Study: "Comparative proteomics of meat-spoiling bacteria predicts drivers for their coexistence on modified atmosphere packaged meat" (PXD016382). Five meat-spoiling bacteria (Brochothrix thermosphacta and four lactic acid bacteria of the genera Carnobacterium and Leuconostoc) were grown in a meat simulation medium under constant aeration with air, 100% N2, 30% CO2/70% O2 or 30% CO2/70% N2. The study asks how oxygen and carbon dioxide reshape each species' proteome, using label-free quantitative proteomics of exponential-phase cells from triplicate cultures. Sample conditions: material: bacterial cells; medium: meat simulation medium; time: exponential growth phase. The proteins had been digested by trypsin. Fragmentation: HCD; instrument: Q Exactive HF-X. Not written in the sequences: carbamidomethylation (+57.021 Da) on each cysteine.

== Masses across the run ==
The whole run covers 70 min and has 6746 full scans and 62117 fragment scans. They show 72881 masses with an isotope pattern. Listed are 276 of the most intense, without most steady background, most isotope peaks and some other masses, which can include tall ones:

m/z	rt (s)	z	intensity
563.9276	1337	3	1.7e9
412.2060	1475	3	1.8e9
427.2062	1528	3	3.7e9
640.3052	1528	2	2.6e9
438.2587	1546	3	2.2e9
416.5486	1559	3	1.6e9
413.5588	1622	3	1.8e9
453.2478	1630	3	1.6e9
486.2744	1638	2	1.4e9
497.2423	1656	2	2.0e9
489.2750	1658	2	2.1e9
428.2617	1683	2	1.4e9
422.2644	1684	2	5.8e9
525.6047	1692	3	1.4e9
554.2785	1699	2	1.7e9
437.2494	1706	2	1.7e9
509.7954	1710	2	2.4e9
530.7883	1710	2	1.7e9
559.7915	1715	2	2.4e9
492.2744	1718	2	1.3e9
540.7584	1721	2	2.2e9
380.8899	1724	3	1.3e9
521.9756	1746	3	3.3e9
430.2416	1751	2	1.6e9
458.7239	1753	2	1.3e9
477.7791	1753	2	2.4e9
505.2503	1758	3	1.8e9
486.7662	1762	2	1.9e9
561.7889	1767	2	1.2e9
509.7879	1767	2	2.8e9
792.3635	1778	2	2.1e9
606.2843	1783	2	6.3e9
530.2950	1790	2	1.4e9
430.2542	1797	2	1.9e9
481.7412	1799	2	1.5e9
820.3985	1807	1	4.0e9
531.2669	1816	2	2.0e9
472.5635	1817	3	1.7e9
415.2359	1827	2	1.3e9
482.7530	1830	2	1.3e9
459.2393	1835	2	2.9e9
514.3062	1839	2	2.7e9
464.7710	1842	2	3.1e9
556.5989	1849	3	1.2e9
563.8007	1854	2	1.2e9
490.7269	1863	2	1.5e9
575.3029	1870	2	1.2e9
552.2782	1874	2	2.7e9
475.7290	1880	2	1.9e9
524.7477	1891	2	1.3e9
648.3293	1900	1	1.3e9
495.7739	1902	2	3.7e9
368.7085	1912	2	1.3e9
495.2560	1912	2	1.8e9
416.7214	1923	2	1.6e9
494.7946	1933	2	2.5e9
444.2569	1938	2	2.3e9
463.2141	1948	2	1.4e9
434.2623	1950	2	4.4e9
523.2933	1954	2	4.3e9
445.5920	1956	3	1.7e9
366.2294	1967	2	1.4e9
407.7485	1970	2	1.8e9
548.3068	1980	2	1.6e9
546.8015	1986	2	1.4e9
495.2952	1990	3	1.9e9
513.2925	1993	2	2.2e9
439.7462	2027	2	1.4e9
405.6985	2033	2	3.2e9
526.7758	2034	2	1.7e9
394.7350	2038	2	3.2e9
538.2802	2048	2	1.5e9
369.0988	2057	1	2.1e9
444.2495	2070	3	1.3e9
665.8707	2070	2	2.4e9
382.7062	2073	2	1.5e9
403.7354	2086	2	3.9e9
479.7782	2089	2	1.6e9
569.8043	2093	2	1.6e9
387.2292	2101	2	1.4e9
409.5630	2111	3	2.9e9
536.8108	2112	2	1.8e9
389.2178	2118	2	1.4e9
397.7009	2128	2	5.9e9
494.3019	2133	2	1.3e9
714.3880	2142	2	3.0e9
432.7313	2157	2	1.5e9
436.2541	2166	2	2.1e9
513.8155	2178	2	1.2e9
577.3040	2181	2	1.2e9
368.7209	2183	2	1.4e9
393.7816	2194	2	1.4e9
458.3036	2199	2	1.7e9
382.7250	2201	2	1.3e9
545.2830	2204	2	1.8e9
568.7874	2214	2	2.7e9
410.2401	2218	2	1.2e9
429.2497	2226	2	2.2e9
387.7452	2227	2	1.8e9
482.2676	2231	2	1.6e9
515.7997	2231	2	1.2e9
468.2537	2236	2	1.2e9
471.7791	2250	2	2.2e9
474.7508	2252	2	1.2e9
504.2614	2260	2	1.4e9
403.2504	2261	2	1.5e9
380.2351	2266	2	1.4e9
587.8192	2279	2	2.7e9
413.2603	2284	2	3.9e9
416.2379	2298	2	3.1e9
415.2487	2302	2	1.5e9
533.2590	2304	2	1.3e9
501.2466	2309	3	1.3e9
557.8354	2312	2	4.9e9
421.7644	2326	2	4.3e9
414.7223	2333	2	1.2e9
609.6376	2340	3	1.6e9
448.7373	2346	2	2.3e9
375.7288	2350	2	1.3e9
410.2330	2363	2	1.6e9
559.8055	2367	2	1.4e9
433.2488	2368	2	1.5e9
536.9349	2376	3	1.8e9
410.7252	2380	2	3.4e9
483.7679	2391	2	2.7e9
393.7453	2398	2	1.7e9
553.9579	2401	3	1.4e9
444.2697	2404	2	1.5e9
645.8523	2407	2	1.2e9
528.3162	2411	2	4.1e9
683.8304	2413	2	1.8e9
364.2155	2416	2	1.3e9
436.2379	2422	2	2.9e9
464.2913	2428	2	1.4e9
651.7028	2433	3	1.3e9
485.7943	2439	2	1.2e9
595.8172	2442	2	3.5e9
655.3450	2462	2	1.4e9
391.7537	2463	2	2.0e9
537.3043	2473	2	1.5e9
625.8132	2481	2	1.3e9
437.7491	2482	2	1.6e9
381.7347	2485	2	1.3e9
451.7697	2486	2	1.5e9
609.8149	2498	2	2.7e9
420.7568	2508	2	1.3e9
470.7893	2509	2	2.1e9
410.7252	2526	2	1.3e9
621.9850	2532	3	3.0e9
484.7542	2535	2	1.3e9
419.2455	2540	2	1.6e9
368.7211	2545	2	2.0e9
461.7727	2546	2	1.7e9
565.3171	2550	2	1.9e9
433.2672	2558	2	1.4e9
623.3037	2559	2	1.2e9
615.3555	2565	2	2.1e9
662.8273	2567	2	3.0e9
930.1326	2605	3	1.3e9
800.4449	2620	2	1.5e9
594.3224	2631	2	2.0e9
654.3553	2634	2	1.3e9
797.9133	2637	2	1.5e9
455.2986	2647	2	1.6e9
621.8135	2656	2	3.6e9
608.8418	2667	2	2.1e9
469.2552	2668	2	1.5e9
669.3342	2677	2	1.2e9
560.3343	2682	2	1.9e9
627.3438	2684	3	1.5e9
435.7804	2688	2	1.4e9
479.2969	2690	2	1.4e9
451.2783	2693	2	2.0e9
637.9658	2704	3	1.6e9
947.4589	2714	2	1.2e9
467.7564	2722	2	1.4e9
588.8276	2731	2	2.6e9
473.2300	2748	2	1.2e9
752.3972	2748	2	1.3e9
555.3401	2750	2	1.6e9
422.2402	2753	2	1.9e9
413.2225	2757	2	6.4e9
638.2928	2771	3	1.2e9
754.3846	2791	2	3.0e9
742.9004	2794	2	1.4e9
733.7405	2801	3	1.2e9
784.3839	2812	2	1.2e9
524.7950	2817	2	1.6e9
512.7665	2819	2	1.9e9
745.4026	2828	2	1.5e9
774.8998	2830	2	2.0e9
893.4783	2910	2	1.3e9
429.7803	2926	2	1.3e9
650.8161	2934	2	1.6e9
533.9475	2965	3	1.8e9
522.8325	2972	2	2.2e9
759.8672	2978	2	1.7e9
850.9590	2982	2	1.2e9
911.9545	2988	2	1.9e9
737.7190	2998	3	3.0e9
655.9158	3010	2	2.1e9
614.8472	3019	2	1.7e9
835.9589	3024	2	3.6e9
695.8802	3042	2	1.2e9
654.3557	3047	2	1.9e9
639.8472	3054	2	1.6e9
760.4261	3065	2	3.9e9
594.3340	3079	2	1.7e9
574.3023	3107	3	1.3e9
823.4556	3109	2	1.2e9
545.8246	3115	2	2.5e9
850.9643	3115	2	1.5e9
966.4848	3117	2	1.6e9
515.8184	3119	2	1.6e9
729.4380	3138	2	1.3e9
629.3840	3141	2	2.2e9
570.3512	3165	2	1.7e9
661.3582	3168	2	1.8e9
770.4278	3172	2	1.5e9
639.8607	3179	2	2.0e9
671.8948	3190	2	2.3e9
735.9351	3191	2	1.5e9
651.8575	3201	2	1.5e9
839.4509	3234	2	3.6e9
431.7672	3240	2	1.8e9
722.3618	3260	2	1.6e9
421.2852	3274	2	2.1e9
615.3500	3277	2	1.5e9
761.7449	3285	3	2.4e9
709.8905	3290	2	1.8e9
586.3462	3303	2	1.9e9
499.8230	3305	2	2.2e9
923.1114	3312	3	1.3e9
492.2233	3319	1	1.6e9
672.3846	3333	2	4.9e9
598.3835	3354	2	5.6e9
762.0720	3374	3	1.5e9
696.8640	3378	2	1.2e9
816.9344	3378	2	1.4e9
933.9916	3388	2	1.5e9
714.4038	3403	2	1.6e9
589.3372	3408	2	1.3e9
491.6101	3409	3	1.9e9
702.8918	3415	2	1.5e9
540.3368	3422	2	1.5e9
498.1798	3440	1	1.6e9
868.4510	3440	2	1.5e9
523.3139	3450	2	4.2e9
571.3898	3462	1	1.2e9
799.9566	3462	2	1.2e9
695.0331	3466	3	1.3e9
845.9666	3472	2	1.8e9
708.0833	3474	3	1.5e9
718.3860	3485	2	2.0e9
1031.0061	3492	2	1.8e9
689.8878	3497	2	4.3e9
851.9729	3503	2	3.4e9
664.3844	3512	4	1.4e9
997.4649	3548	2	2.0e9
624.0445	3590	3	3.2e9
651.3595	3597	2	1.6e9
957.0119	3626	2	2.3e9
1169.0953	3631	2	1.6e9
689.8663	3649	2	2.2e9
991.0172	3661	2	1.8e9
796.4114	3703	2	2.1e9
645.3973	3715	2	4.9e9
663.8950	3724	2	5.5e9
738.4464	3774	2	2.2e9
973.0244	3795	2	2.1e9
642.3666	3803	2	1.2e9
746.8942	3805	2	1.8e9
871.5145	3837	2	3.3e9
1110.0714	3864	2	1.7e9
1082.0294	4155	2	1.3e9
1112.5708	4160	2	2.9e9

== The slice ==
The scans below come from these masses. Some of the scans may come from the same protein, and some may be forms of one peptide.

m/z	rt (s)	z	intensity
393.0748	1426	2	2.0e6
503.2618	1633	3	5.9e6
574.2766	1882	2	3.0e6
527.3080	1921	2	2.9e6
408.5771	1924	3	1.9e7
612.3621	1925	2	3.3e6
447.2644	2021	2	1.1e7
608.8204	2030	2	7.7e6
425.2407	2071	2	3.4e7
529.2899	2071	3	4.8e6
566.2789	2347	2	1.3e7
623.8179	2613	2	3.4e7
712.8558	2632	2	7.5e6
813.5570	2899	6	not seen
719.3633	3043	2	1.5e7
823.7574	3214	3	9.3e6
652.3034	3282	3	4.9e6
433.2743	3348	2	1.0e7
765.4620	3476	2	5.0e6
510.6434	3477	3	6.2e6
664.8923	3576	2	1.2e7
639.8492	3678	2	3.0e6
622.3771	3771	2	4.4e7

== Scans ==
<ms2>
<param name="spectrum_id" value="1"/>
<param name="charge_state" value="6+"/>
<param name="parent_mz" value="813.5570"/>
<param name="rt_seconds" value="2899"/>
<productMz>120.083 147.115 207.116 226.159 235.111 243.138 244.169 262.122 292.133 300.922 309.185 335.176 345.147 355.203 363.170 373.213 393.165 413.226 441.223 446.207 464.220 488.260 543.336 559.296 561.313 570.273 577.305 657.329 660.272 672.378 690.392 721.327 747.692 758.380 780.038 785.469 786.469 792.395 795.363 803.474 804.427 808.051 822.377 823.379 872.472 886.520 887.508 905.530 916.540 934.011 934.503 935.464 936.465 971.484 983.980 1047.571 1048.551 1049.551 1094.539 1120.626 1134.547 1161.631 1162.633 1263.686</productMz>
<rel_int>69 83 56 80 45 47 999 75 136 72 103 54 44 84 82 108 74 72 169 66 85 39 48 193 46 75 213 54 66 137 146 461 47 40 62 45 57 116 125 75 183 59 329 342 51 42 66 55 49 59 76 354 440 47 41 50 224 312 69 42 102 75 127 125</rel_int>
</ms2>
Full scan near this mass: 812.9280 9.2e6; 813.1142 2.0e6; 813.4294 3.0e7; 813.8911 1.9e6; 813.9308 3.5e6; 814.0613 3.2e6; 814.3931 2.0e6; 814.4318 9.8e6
Ranking: not identified

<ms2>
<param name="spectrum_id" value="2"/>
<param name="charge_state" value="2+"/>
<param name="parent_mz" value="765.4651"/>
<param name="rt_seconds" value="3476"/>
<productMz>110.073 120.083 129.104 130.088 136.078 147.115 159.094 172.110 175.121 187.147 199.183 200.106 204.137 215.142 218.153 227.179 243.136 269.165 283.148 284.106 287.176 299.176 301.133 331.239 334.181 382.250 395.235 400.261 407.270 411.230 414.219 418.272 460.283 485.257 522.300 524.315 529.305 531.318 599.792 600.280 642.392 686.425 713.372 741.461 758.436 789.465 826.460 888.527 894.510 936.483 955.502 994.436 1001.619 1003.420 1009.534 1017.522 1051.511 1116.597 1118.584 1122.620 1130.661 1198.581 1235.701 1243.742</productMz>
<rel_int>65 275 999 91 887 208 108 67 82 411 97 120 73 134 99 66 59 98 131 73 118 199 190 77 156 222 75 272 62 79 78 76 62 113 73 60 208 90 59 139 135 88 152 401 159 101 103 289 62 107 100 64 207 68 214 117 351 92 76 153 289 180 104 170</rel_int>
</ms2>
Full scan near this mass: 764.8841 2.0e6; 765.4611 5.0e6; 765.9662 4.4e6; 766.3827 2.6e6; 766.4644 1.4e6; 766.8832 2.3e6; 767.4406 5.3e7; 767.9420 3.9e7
Ranking:
1) GTKLELFPIAELAK (prob. 99%)
Protein: VOC family protein (CKN69_10730, A0A2R8A185)
Ions assigned: 147.115: y1, 218.153: y2, 331.239: y3, 460.283: y4, 531.318: y5, 741.461: y7, 888.527: y8, 1001.619: y9, 1130.661: y10, 1243.742: y11, 686.425: y12^2, 287.176: b3, 400.261: b4, 529.305: b5, 642.392: b6, 789.465: b7, 395.235: b7^2, 129.104: y1-18, 130.088: y1-17, 269.165: b3-18, 382.250: b4-18, 411.230: int(PIAE), 524.315: int(PIAEL), 120.083: immonium F

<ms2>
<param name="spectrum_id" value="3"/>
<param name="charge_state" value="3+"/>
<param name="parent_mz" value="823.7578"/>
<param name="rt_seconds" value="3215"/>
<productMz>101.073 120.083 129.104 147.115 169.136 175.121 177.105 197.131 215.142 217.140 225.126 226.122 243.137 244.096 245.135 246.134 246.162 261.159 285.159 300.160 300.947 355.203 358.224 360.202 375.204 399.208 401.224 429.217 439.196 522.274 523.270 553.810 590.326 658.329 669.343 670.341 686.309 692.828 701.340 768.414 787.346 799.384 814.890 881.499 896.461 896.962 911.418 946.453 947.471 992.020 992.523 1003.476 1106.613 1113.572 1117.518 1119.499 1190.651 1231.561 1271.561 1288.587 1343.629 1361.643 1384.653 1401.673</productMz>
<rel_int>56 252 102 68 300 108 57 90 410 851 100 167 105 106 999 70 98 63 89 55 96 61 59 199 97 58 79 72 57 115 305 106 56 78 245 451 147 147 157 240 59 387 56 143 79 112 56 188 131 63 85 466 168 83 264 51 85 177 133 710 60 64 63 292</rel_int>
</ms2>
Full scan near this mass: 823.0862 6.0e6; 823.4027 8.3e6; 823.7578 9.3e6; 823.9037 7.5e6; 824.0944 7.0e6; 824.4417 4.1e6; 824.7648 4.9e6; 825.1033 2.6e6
Ranking:
1) ELGFQTPEKSEDPQIVFFNNK via the M+2 peak (prob. 99%)
Protein: VOC family protein (CKN69_10730, A0A2R8A185)
Ions assigned: 147.115: y1, 261.159: y2, 375.204: y3, 522.274: y4, 669.343: y5, 768.414: y6, 881.499: y7, 1106.613: y9, 553.810: y9^2, 896.461: y15^2, 243.137: b2, 300.160: b3, 1361.643: b12, 129.104: y1-18, 225.126: b2-18, 429.217: b4-18, 658.329: b6-18, 1343.629: b12-18, 215.142: a2, 355.203: int(PEK), 686.309: int(PEKSED), 101.073: immonium Q, 120.083: immonium F, 670.341: y5 M+1, 896.962: y15^2 M+1

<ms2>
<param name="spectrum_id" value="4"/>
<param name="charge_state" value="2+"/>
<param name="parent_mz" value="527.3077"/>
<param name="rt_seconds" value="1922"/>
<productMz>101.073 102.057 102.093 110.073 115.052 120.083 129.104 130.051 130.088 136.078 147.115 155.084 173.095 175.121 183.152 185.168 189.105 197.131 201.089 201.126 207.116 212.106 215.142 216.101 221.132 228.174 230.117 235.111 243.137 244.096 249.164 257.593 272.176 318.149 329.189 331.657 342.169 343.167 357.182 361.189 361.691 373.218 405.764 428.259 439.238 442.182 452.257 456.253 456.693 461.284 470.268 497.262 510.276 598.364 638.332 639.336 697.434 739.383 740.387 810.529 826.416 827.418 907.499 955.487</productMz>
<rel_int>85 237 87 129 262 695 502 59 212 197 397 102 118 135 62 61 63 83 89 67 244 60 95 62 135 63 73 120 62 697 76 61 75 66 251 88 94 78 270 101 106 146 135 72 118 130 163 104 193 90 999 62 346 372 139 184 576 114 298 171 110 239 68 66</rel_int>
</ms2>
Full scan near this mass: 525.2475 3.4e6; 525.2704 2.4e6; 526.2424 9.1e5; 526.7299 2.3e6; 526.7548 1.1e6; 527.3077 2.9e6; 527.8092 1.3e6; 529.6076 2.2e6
Ranking:
1) GGEIVKPPEK (prob. 99%)
Protein: VOC family protein (CKN69_10730, A0A2R8A185)
Ions assigned: 147.115: y1, 470.268: y4, 598.364: y5, 697.434: y6, 405.764: y7^2, 115.052: b2, 244.096: b3, 357.182: b4, 456.253: b5, 907.499: b9, 129.104: y1-18, 130.088: y1-17, 452.257: y4-18, 461.284: y8-18^2, 216.101: a3, 329.189: a4, 428.259: a5, 102.057: immonium E

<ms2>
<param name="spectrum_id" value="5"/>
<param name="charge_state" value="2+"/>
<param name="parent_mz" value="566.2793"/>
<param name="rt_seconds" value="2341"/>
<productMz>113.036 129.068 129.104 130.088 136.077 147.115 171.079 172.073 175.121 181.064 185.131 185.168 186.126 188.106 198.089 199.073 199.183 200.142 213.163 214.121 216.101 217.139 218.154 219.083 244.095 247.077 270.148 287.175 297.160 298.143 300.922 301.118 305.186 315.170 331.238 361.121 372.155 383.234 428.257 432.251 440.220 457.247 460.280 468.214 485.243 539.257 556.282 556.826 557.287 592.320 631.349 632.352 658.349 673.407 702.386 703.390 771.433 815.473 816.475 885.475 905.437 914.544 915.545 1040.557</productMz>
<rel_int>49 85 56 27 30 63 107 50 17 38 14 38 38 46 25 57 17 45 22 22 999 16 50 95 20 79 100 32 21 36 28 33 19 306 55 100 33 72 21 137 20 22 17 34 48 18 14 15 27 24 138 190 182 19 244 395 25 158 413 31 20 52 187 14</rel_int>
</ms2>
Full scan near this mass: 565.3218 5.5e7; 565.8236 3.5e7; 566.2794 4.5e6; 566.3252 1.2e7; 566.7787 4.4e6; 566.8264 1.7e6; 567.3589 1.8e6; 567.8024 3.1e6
Ranking:
1) DMNLPEPSTK (prob. 90%)
Protein: VOC family protein (CKN69_10730, A0A2R8A185)
Ions assigned: 147.115: y1, 432.251: y4, 658.349: y6, 771.433: y7, 885.475: y8, 247.077: b2, 361.121: b3, 129.104: y1-18, 130.088: y1-17, 219.083: a2
Probably mixed in: TNVLAGNELAK/2 at m/z 565.32, with 216.101: b2, 218.154: y2, 315.170: b3, 331.238: y3, 428.257: b4, 460.280: y4, 631.349: y6, 702.386: y7, 815.473: y8, 914.544: y9

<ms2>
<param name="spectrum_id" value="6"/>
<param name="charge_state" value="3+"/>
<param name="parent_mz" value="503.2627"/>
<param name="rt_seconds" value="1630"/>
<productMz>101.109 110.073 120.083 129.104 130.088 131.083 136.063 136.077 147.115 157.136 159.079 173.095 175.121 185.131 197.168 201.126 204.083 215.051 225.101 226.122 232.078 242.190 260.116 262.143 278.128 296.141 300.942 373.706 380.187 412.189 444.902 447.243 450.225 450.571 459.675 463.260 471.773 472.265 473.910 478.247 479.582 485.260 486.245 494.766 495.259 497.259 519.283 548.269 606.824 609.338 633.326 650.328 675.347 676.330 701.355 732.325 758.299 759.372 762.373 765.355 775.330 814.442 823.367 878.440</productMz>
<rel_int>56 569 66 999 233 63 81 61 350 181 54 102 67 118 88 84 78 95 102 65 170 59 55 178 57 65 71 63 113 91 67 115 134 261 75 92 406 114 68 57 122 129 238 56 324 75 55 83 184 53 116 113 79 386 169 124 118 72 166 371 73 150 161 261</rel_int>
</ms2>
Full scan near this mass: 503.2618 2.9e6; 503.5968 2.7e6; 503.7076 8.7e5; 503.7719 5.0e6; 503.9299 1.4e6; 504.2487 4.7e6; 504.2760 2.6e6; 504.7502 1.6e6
Ranking:
1) ASHSLLHENTGVDK (prob. 99%)
Protein: Alpha/beta hydrolase (CKN69_03500, A0A7Z8G4Y5)
Ions assigned: 147.115: y1, 262.143: y2, 519.283: y5, 633.326: y6, 762.373: y7, 450.225: y8^2, 606.824: y11^2, 675.347: y12^2, 450.571: y12^3, 479.582: y13^3, 159.079: b2, 296.141: b3, 609.338: b6, 373.706: b7^2, 129.104: y1-18, 130.088: y1-17, 278.128: b3-18, 478.247: b5-18, 486.245: b9-18^2, 131.083: a2, 497.259: prec-18^3, 101.109: immonium K, 110.073: immonium H

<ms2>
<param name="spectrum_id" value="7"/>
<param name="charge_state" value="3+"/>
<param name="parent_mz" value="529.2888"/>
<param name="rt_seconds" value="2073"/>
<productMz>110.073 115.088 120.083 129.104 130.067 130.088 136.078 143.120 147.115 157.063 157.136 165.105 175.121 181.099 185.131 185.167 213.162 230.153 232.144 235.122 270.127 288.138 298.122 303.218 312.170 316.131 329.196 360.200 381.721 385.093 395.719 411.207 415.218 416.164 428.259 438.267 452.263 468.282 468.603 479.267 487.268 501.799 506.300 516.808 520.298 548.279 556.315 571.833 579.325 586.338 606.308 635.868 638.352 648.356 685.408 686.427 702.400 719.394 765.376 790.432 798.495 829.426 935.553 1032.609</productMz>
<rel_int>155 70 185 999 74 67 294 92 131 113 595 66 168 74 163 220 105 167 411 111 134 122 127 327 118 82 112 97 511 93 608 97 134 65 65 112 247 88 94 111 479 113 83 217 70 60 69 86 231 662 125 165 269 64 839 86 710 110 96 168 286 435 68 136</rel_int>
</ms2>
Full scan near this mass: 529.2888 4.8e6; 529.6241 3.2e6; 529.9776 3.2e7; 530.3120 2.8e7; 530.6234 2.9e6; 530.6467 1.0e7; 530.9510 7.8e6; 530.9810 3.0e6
Ranking:
1) EWLVTKPNEADKR (prob. 85%)
2) none of these (prob. 15%)
Protein: MarR family transcriptional regulator (CKN69_04055, A0A2R7ZUA6)
Ions assigned: 175.121: y1, 303.218: y2, 829.426: y7, 415.218: y7^2, 479.267: y8^2, 579.325: y10^2, 635.868: y11^2, 316.131: b2, 298.122: b2-18, 411.207: b3-18, 288.138: a2
Probably mixed in: ALKDQPHIVVGTPGR/3 at m/z 529.98, with 185.131: b2, 232.144: y2, 329.196: y3, 428.259: b4, 487.268: y5, 556.315: b5, 586.338: y6, 685.408: y7, 790.432: b7, 798.495: y8, 935.553: y9, 1032.609: y10

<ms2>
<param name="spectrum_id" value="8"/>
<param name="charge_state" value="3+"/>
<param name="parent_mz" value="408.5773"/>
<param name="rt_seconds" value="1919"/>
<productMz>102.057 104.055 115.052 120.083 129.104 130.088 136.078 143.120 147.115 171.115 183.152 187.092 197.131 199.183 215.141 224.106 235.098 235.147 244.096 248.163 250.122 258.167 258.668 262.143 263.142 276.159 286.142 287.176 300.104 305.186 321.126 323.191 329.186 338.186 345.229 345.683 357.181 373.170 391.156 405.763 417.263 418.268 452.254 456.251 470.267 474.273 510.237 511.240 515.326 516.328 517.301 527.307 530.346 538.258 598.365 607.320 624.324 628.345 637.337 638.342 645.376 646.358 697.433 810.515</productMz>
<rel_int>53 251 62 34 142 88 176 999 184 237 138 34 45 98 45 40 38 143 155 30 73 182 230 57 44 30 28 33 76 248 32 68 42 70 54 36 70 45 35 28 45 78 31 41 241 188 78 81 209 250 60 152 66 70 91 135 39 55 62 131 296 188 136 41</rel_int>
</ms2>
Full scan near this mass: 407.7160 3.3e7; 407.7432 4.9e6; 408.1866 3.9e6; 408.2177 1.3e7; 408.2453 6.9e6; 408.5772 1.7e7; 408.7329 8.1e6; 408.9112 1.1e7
Against scan 4, this peptide measures about 170.11 Da heavier. The peaks in common include scan 4's y1, y4, y5, y6 and y7^2.
Ranking:
1) AVGGEIVKPPEK (prob. 99%)
Protein: VOC family protein (CKN69_10730, A0A2R8A185)
Ions assigned: 147.115: y1, 276.159: y2, 470.267: y4, 598.365: y5, 697.433: y6, 810.515: y7, 405.763: y7^2, 527.307: y10^2, 171.115: b2, 129.104: y1-18, 130.088: y1-17, 452.254: y4-18, 143.120: a2, 244.096: int(GGE), 357.181: int(GGEI), 102.057: immonium E

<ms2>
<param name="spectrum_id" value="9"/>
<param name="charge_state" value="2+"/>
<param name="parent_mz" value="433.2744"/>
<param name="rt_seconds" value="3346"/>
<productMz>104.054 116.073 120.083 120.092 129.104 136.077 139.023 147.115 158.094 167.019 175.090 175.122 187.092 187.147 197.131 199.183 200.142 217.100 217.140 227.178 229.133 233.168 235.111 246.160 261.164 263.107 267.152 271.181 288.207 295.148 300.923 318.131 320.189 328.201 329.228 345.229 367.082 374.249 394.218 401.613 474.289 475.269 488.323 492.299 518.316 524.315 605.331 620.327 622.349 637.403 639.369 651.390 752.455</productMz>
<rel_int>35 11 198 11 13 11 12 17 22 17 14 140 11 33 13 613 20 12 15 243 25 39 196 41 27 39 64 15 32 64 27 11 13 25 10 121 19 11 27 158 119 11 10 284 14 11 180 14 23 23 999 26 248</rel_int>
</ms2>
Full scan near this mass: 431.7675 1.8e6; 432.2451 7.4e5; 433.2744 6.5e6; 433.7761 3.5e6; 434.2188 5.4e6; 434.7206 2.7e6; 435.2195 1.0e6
Ranking:
1) ILFFVAR (prob. 99%)
Protein: MarR family transcriptional regulator (CKN69_04055, A0A2R7ZUA6)
Ions assigned: 175.122: y1, 246.160: y2, 345.229: y3, 492.299: y4, 639.369: y5, 320.189: y5^2, 752.455: y6, 227.178: b2, 374.249: b3, 158.094: y1-17, 229.133: y2-17, 328.201: y3-17, 474.289: y4-18, 475.269: y4-17, 622.349: y5-17, 199.183: a2, 233.168: int(LF-28), 261.164: int(LF), 267.152: int(FF-28), 295.148: int(FF), 394.218: int(FFV), 120.083: immonium F

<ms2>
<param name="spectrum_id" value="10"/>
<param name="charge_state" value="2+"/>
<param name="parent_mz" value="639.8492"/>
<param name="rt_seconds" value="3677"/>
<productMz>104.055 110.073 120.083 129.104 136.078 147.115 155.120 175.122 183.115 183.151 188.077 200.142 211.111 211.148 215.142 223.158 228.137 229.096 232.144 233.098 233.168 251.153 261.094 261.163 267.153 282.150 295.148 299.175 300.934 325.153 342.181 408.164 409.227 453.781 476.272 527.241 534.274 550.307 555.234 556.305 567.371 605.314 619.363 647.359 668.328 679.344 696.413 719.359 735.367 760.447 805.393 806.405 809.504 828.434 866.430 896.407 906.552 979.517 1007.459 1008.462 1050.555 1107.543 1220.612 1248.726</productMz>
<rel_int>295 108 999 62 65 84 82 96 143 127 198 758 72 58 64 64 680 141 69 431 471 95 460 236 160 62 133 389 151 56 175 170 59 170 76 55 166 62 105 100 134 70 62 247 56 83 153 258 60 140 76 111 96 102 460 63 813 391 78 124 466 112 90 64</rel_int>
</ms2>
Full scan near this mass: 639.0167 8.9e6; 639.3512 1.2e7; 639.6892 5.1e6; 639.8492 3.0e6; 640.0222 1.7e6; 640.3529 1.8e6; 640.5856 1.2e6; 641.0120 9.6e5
Ranking:
1) NLALFYFAYR via the M+1 peak (prob. 99%)
Protein: MarR family transcriptional regulator (CKN69_04055, A0A2R7ZUA6)
Ions assigned: 175.122: y1, 409.227: y3, 719.359: y5, 866.430: y6, 979.517: y7, 1050.555: y8, 228.137: b2, 299.175: b3, 211.111: b2-17, 282.150: b3-17, 200.142: a2, 120.083: immonium F, 136.078: immonium Y

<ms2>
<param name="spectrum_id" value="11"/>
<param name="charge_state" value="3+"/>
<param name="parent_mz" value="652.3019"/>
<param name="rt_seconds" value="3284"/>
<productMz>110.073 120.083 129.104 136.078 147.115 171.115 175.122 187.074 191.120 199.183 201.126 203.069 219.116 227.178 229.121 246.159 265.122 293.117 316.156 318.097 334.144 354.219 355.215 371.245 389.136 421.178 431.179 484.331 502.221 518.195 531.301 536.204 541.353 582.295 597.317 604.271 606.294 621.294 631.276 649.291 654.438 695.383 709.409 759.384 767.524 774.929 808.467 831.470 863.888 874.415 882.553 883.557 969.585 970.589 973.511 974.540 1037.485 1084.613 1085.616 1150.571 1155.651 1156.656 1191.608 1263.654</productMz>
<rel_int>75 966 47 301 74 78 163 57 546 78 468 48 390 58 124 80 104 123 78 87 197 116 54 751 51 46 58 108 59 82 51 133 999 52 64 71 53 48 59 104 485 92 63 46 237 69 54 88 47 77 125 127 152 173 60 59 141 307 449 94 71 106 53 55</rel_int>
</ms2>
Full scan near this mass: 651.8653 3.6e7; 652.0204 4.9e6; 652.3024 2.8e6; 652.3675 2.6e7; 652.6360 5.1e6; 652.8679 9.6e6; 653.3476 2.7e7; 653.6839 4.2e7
Ranking:
1) DLDGYHWEVAYADSWK (prob. 60%)
2) none of these (prob. 40%)
Protein: VOC family protein (CKN69_10730, A0A2R8A185), if the peptide is right
Ions assigned: 147.115: y1, 606.294: y5, 863.888: y14^2, 229.121: b2, 201.126: a2, 316.156: a3, 110.073: immonium H, 136.078: immonium Y

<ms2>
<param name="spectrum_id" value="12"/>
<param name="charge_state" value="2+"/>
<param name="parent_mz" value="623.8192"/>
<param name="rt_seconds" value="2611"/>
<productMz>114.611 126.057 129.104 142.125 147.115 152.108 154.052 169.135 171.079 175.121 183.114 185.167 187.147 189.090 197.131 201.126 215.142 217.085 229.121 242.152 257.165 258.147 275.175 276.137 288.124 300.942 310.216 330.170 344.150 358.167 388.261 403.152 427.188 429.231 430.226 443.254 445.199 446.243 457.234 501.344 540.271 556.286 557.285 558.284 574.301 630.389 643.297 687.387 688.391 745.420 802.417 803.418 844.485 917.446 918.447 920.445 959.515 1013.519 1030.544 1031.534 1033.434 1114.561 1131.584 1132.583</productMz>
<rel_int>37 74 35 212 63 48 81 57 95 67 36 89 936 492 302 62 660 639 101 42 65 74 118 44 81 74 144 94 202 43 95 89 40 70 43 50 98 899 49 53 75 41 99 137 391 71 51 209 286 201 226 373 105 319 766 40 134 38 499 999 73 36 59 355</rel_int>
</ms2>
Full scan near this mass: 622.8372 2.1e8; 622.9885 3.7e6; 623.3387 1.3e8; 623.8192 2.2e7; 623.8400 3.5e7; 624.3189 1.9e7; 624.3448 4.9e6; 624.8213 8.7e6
Ranking:
1) SEADVDELIQK (prob. 99%)
Protein: VOC family protein (CKN69_10730, A0A2R8A185)
Ions assigned: 147.115: y1, 275.175: y2, 388.261: y3, 501.344: y4, 630.389: y5, 745.420: y6, 844.485: y7, 959.515: y8, 1030.544: y9, 217.085: b2, 288.124: b3, 403.152: b4, 129.104: y1-18, 257.165: y2-18, 258.147: y2-17, 1013.519: y9-17, 189.090: a2, 344.150: int(VDE), 358.167: int(DEL), 457.234: int(VDEL)

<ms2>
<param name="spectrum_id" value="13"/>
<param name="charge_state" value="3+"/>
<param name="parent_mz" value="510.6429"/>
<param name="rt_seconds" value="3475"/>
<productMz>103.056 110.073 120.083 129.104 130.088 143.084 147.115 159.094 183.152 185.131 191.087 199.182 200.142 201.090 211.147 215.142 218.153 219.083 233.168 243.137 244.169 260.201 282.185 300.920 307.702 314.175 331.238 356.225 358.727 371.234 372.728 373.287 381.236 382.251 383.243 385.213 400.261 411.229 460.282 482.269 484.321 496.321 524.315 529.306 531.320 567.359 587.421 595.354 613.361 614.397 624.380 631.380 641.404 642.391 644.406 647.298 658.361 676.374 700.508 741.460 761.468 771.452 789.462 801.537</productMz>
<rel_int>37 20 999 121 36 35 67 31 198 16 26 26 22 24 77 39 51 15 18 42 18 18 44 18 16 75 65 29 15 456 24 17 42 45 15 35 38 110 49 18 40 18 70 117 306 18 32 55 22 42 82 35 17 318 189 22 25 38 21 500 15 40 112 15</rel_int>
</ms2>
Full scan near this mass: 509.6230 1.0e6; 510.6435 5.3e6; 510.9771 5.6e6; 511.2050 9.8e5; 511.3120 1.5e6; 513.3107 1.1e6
Same neutral mass as scan 2, in a different charge state and at about the same time. The peaks in common include that scan's b6, b7, y1, y2, y3, y4, y5 and y7.
Ranking:
1) GTKLELFPIAELAK (prob. 99%)
Protein: VOC family protein (CKN69_10730, A0A2R8A185)
Ions assigned: 147.115: y1, 218.153: y2, 331.238: y3, 460.282: y4, 531.320: y5, 644.406: y6, 741.460: y7, 371.234: y7^2, 400.261: b4, 529.306: b5, 642.391: b6, 789.462: b7, 129.104: y1-18, 130.088: y1-17, 200.142: y2-18, 382.251: b4-18, 624.380: b6-18, 771.452: b7-18, 614.397: a6, 761.468: a7, 183.152: int(PI-28), 185.131: int(IA), 201.090: int(AE), 211.147: int(PI), 215.142: int(LE-28), 243.137: int(LE), 282.185: int(PIA), 314.175: int(IAE), 356.225: int(LEL), 385.213: int(AELA), 411.229: int(PIAE), 484.321: int(KLEL), 524.315: int(PIAEL), 595.354: int(PIAELA), 120.083: immonium F

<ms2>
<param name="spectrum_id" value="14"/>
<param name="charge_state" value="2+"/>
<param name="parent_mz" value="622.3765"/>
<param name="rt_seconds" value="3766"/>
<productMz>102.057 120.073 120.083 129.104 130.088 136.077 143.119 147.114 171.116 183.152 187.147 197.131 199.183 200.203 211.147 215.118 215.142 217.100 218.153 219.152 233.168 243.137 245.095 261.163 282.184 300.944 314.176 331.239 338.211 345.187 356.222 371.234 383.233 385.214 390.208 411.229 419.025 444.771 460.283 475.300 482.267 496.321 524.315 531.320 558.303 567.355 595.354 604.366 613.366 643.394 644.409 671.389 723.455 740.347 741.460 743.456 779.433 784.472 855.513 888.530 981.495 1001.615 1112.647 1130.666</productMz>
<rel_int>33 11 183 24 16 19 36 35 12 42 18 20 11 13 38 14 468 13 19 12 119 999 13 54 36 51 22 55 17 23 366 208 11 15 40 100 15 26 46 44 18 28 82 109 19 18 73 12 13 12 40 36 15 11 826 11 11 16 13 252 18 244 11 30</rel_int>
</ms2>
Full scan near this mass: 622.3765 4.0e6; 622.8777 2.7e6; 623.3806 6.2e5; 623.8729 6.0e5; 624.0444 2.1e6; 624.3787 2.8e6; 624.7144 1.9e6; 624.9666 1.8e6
Against scan 13, this peptide measures about 286.17 Da lighter. Shared peaks include scan 13's y1, y2, y3, y4, y5, y6, y7 and y7^2. Moved by the same mass: scan 13's b5 to 243.137 (b2 here), b6 to 356.222 (b3 here).
Ranking:
1) LELFPIAELAK (prob. 99%)
Protein: VOC family protein (CKN69_10730, A0A2R8A185)
Ions assigned: 147.114: y1, 218.153: y2, 331.239: y3, 460.283: y4, 531.320: y5, 644.409: y6, 741.460: y7, 371.234: y7^2, 888.530: y8, 444.771: y8^2, 1001.615: y9, 1130.666: y10, 243.137: b2, 356.222: b3, 784.472: b7, 129.104: y1-18, 130.088: y1-17, 723.455: y7-18, 1112.647: y10-18, 338.211: b3-18, 215.142: a2, 613.366: prec-18^2, 183.152: int(PI-28), 211.147: int(PI), 233.168: int(LF-28), 261.163: int(LF), 282.184: int(PIA), 314.176: int(IAE), 385.214: int(AELA), 390.208: int(ELF), 411.229: int(PIAE), 524.315: int(PIAEL), 595.354: int(PIAELA), 102.057: immonium E, 120.083: immonium F

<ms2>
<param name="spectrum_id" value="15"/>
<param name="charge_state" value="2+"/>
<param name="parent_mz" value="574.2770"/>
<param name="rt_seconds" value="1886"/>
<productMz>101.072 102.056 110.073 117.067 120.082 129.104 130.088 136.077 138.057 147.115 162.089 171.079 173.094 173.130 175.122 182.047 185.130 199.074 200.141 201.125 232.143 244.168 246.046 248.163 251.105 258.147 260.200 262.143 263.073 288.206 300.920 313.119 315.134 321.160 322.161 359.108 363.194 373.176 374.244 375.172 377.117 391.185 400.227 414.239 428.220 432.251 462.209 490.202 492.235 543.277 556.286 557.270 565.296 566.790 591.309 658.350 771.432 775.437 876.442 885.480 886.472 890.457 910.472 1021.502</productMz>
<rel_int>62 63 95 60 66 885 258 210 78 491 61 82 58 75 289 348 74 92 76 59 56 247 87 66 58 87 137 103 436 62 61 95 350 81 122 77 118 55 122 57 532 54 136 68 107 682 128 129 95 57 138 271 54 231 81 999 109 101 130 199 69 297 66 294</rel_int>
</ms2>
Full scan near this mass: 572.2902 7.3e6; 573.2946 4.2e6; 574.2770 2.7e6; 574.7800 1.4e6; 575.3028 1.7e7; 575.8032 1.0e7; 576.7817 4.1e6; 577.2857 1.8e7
Relative to scan 5, this peptide measures about 16.00 Da heavier. The peaks in common include scan 5's y1, y4, y6, y7 and y8. Moved by the same mass: scan 5's b2 to 263.073, b3 to 377.117.
Ranking:
1) DM(ox)NLPEPSTK (prob. 99%)
Protein: VOC family protein (CKN69_10730, A0A2R8A185)
Ions assigned: 147.115: y1, 248.163: y2, 432.251: y4, 658.350: y6, 771.432: y7, 885.480: y8, 263.073: b2, 377.117: b3, 490.202: b4, 129.104: y1-18, 130.088: y1-17, 414.239: y4-18, 199.074: b2-64, 313.119: b3-64, 359.108: b3-18, 462.209: a4, 375.172: int(M(ox)NL), 102.056: immonium E

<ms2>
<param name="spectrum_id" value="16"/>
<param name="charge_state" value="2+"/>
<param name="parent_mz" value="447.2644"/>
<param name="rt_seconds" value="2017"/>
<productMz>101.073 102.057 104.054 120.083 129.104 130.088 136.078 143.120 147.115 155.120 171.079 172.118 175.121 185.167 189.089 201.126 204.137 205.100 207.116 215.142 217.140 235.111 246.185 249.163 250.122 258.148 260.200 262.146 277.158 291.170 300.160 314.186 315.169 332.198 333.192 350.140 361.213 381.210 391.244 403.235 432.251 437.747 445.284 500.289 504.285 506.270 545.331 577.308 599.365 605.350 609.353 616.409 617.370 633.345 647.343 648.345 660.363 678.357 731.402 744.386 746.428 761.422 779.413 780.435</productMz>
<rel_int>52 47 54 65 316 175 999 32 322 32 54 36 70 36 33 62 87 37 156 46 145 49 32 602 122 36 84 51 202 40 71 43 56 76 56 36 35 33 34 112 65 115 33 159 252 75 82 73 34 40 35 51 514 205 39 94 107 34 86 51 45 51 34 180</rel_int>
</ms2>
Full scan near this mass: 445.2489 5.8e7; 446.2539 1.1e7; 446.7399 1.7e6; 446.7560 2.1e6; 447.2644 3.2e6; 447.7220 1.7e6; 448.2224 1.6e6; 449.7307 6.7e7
Ranking:
1) IYLTAQGK (prob. 99%)
Protein: MarR family transcriptional regulator (CKN69_04055, A0A2R7ZUA6)
Ions assigned: 147.115: y1, 204.137: y2, 332.198: y3, 403.235: y4, 504.285: y5, 617.370: y6, 780.435: y7, 277.158: b2, 129.104: y1-18, 130.088: y1-17, 314.186: y3-18, 315.169: y3-17, 599.365: y6-18, 249.163: a2, 215.142: int(LT), 101.073: immonium Q, 136.078: immonium Y

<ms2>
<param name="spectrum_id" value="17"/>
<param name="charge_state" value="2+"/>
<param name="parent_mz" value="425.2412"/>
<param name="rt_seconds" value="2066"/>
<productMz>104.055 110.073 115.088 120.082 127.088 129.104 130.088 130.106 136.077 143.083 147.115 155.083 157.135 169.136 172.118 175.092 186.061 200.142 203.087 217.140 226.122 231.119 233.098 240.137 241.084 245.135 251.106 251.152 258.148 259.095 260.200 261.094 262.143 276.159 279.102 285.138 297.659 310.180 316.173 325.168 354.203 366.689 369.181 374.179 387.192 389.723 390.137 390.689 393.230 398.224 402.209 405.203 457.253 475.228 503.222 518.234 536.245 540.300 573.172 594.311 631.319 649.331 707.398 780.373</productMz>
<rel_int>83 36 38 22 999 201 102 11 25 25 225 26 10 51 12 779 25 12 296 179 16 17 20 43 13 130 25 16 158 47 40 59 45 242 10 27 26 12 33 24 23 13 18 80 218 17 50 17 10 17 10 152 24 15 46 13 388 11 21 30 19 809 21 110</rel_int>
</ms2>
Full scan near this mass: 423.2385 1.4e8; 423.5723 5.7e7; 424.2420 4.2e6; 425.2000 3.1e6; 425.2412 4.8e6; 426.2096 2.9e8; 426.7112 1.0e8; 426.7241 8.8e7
Ranking:
1) AALHFYK (prob. 90%)
Protein: VOC family protein (CKN69_10730, A0A2R8A185)
Ions assigned: 147.115: y1, 310.180: y2, 457.253: y3, 594.311: y4, 297.659: y4^2, 707.398: y5, 354.203: y5^2, 389.723: y6^2, 143.083: b2, 393.230: b4, 540.300: b5, 129.104: y1-18, 130.088: y1-17, 115.088: a2, 110.073: immonium H, 120.082: immonium F, 136.077: immonium Y, 130.106: y1-18 M+1
Probably mixed in: AMLMEEK/2 at m/z 426.21, with 203.087: b2, 276.159: y2, 316.173: b3, 405.203: y3, 536.245: y4, 649.331: y5, 780.373: y6

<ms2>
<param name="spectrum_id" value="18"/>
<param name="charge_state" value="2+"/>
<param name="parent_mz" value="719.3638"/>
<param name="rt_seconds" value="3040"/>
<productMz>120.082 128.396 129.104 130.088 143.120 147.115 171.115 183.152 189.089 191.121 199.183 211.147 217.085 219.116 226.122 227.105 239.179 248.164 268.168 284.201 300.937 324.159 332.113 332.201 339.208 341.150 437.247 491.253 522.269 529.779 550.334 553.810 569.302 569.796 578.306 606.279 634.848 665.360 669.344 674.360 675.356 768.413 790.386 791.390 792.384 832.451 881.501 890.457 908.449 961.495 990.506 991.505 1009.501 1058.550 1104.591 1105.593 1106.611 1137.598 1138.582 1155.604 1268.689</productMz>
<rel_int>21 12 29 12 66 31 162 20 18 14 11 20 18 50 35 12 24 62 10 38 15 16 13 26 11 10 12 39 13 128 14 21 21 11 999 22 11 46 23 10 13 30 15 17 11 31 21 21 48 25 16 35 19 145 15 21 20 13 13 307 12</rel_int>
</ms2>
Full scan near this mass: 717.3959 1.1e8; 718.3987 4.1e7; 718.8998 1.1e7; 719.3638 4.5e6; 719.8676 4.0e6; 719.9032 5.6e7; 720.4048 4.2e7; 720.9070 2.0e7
Ranking:
1) SEDPQIVFFNNK (prob. 90%)
Protein: VOC family protein (CKN69_10730, A0A2R8A185)
Ions assigned: 147.115: y1, 522.269: y4, 669.344: y5, 768.413: y6, 881.501: y7, 1106.611: y9, 553.810: y9^2, 217.085: b2, 332.113: b3, 129.104: y1-18, 130.088: y1-17, 189.089: a2, 120.082: immonium F
Probably mixed in: AVIPPELLDNETK/2 at m/z 719.90, with 171.115: b2, 248.164: y2, 284.201: b3, 491.253: y4, 606.279: y5, 832.451: y7, 961.495: y8, 1058.550: y9, 1155.604: y10, 1268.689: y11

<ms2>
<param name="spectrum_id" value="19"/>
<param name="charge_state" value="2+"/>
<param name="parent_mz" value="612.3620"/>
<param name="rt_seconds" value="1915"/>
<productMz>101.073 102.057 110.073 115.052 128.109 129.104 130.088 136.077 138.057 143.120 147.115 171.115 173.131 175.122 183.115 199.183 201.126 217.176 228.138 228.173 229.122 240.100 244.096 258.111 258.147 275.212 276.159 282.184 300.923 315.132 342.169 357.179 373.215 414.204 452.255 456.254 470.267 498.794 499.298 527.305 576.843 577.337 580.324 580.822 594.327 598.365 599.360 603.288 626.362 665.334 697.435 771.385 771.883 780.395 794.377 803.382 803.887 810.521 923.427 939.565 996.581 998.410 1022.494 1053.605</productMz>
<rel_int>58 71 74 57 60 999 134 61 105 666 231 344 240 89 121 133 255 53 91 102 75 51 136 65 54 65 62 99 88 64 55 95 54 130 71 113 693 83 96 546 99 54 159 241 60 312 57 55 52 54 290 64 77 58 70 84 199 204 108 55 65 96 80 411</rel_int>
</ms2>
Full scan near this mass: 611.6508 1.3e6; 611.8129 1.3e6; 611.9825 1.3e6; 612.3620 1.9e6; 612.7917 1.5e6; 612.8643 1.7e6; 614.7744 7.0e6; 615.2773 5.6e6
Same neutral mass as scan 8, at another charge and at about the same time. Shared peaks include scan 8's b2, y1, y2, y4, y5, y6, y7 and y10^2.
Ranking:
1) AVGGEIVKPPEK (prob. 99%)
Protein: VOC family protein (CKN69_10730, A0A2R8A185)
Ions assigned: 147.115: y1, 276.159: y2, 373.215: y3, 470.267: y4, 598.365: y5, 697.435: y6, 810.521: y7, 939.565: y8, 996.581: y9, 498.794: y9^2, 1053.605: y10, 527.305: y10^2, 576.843: y11^2, 171.115: b2, 228.138: b3, 414.204: b5, 626.362: b7, 129.104: y1-18, 130.088: y1-17, 258.147: y2-18, 452.255: y4-18, 143.120: a2, 115.052: int(GG), 228.173: int(VK), 244.096: int(GGE), 357.179: int(GGEI), 102.057: immonium E, 499.298: y9^2 M+1

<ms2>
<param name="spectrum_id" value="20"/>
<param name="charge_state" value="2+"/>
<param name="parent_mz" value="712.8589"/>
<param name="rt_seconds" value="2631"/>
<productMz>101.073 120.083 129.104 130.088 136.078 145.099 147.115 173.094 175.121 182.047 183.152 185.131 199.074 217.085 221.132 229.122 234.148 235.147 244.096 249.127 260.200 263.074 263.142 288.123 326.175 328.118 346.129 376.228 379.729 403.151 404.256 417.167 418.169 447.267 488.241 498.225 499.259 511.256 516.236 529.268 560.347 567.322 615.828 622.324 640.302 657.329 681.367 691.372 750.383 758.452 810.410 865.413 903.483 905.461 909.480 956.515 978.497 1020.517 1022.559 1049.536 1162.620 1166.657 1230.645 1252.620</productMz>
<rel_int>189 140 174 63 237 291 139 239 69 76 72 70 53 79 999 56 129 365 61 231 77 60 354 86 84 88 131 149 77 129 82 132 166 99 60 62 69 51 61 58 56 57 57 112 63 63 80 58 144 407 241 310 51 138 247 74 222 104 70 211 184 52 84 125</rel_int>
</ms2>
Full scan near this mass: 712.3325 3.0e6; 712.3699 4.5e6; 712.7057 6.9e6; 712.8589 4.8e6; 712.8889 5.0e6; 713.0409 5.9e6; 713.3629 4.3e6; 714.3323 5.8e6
Ranking:
1) TADDLVENYGISK (prob. 99%)
Protein: MarR family transcriptional regulator (CKN69_04055, A0A2R7ZUA6)
Ions assigned: 147.115: y1, 234.148: y2, 404.256: y4, 567.322: y5, 681.367: y6, 810.410: y7, 909.480: y8, 1022.559: y9, 1252.620: y11, 173.094: b2, 288.123: b3, 403.151: b4, 516.236: b5, 129.104: y1-18, 130.088: y1-17, 498.225: b5-18, 145.099: a2, 488.241: a5, 136.078: immonium Y
Probably mixed in: YVLAIDQGTTSTR/2 at m/z 712.88, with 175.121: y1, 263.142: b2, 376.228: b3, 447.267: b4, 622.324: y6, 750.383: y7, 865.413: y8, 978.497: y9, 1049.536: y10, 1162.620: y11

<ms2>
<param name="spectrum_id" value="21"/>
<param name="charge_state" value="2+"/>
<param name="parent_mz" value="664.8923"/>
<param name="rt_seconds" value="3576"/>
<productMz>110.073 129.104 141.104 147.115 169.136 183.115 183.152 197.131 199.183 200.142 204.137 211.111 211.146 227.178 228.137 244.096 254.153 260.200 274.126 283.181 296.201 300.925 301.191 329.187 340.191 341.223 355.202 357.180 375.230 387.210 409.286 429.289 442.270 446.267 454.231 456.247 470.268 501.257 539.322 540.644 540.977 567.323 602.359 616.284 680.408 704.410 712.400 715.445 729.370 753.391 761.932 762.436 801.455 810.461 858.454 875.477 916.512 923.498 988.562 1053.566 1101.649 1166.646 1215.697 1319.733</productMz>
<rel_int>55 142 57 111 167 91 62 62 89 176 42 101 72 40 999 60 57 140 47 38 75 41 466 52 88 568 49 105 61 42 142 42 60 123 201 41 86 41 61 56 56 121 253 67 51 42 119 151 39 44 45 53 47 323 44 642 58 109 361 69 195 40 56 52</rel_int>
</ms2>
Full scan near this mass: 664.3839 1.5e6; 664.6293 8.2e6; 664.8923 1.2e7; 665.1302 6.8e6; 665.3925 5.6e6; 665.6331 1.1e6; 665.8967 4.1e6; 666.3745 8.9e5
Ranking:
1) INLICLGVADLK (prob. 99%)
Protein: VOC family protein (CKN69_10730, A0A2R8A185)
Ions assigned: 147.115: y1, 260.200: y2, 375.230: y3, 446.267: y4, 602.359: y6, 715.445: y7, 875.477: y8, 988.562: y9, 1101.649: y10, 1215.697: y11, 228.137: b2, 341.223: b3, 129.104: y1-18, 858.454: y8-17, 211.111: b2-17, 200.142: a2, 199.183: int(LI-28), 227.178: int(LI), 274.126: int(IC), 387.210: int(LIC), 501.257: int(NLIC)

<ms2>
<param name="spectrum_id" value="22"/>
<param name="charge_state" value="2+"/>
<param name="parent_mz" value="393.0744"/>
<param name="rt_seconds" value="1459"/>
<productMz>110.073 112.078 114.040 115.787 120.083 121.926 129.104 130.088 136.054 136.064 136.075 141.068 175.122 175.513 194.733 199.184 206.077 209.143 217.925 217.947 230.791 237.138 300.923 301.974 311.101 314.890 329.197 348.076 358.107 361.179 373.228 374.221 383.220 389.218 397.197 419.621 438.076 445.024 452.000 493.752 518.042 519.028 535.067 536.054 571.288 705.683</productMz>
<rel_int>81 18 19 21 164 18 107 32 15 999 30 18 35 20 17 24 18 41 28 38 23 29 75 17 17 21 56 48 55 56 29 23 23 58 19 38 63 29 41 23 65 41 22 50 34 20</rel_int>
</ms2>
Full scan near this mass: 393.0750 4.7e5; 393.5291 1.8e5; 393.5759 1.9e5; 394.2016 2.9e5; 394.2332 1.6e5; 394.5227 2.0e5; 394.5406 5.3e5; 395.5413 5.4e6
Ranking: unidentified

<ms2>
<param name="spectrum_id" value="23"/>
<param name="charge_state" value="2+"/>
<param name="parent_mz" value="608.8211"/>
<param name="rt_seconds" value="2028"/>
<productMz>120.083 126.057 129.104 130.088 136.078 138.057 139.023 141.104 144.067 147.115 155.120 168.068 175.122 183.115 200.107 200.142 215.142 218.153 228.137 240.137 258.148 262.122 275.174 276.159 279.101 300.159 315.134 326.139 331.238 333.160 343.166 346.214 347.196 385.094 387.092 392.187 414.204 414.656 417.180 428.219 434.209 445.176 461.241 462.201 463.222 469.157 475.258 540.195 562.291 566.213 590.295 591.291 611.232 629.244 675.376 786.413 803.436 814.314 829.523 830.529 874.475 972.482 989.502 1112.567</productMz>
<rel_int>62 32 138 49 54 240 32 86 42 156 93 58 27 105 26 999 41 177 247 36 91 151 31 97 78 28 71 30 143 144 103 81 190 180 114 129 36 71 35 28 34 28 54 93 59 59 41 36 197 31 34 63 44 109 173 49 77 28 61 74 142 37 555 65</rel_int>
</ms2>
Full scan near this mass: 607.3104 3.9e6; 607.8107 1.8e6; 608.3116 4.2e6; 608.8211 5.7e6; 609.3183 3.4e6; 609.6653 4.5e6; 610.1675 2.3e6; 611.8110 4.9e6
Ranking:
1) NIDAQISEAQK (prob. 99%)
Protein: MarR family transcriptional regulator (CKN69_04055, A0A2R7ZUA6)
Ions assigned: 147.115: y1, 275.174: y2, 346.214: y3, 475.258: y4, 562.291: y5, 675.376: y6, 803.436: y7, 874.475: y8, 989.502: y9, 228.137: b2, 343.166: b3, 414.204: b4, 129.104: y1-18, 130.088: y1-17, 258.148: y2-17, 786.413: y7-17, 972.482: y9-17, 326.139: b3-17, 200.142: a2, 200.107: int(AQ), 300.159: int(IDA), 315.134: int(DAQ), 428.219: int(IDAQ)

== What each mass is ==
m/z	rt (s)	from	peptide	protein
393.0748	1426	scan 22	no label	-
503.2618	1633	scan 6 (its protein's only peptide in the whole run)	ASHSLLHENTGVDK	Alpha/beta hydrolase (A0A7Z8G4Y5) (rests on one peptide)
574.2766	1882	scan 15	DM(ox)NLPEPSTK	VOC family protein (A0A2R8A185)
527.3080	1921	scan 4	GGEIVKPPEK	VOC family protein (A0A2R8A185)
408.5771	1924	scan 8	AVGGEIVKPPEK	VOC family protein (A0A2R8A185)
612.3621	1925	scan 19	AVGGEIVKPPEK	VOC family protein (A0A2R8A185)
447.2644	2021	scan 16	IYLTAQGK	MarR family transcriptional regulator (A0A2R7ZUA6)
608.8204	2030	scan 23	NIDAQISEAQK	MarR family transcriptional regulator (A0A2R7ZUA6)
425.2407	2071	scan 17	AALHFYK	VOC family protein (A0A2R8A185)
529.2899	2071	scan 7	EWLVTKPNEADKR	MarR family transcriptional regulator (A0A2R7ZUA6)
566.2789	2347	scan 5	DMNLPEPSTK	VOC family protein (A0A2R8A185)
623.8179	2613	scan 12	SEADVDELIQK	VOC family protein (A0A2R8A185)
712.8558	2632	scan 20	TADDLVENYGISK	MarR family transcriptional regulator (A0A2R7ZUA6)
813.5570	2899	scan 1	no label	-
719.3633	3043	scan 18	SEDPQIVFFNNK	VOC family protein (A0A2R8A185)
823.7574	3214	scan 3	ELGFQTPEKSEDPQIVFFNNK via the M+2 peak	VOC family protein (A0A2R8A185)
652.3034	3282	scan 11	DLDGYHWEVAYADSWK (uncertain)	VOC family protein (A0A2R8A185), if the peptide is right
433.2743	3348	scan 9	ILFFVAR	MarR family transcriptional regulator (A0A2R7ZUA6)
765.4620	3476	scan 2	GTKLELFPIAELAK	VOC family protein (A0A2R8A185)
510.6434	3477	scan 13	GTKLELFPIAELAK	VOC family protein (A0A2R8A185)
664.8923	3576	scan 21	INLICLGVADLK	VOC family protein (A0A2R8A185)
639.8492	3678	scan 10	NLALFYFAYR via the M+1 peak	MarR family transcriptional regulator (A0A2R7ZUA6)
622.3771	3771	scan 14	LELFPIAELAK	VOC family protein (A0A2R8A185)

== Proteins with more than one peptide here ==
- Scans 2, 3, 4, 5, 8, 12, 13, 14, 15, 17, 18, 19 and 21: 10 peptides of VOC family protein (CKN69_10730, A0A2R8A185). These scans cover residues 4-67, 83-93 and 96-107 of its 144 residues. Scan 11 may belong here too.
- Scans 7, 9, 10, 16, 20 and 23: 6 peptides of MarR family transcriptional regulator (CKN69_04055, A0A2R7ZUA6). These scans cover residues 11-20, 25-37, 42-48, 79-91 and 95-113 of its 151 residues.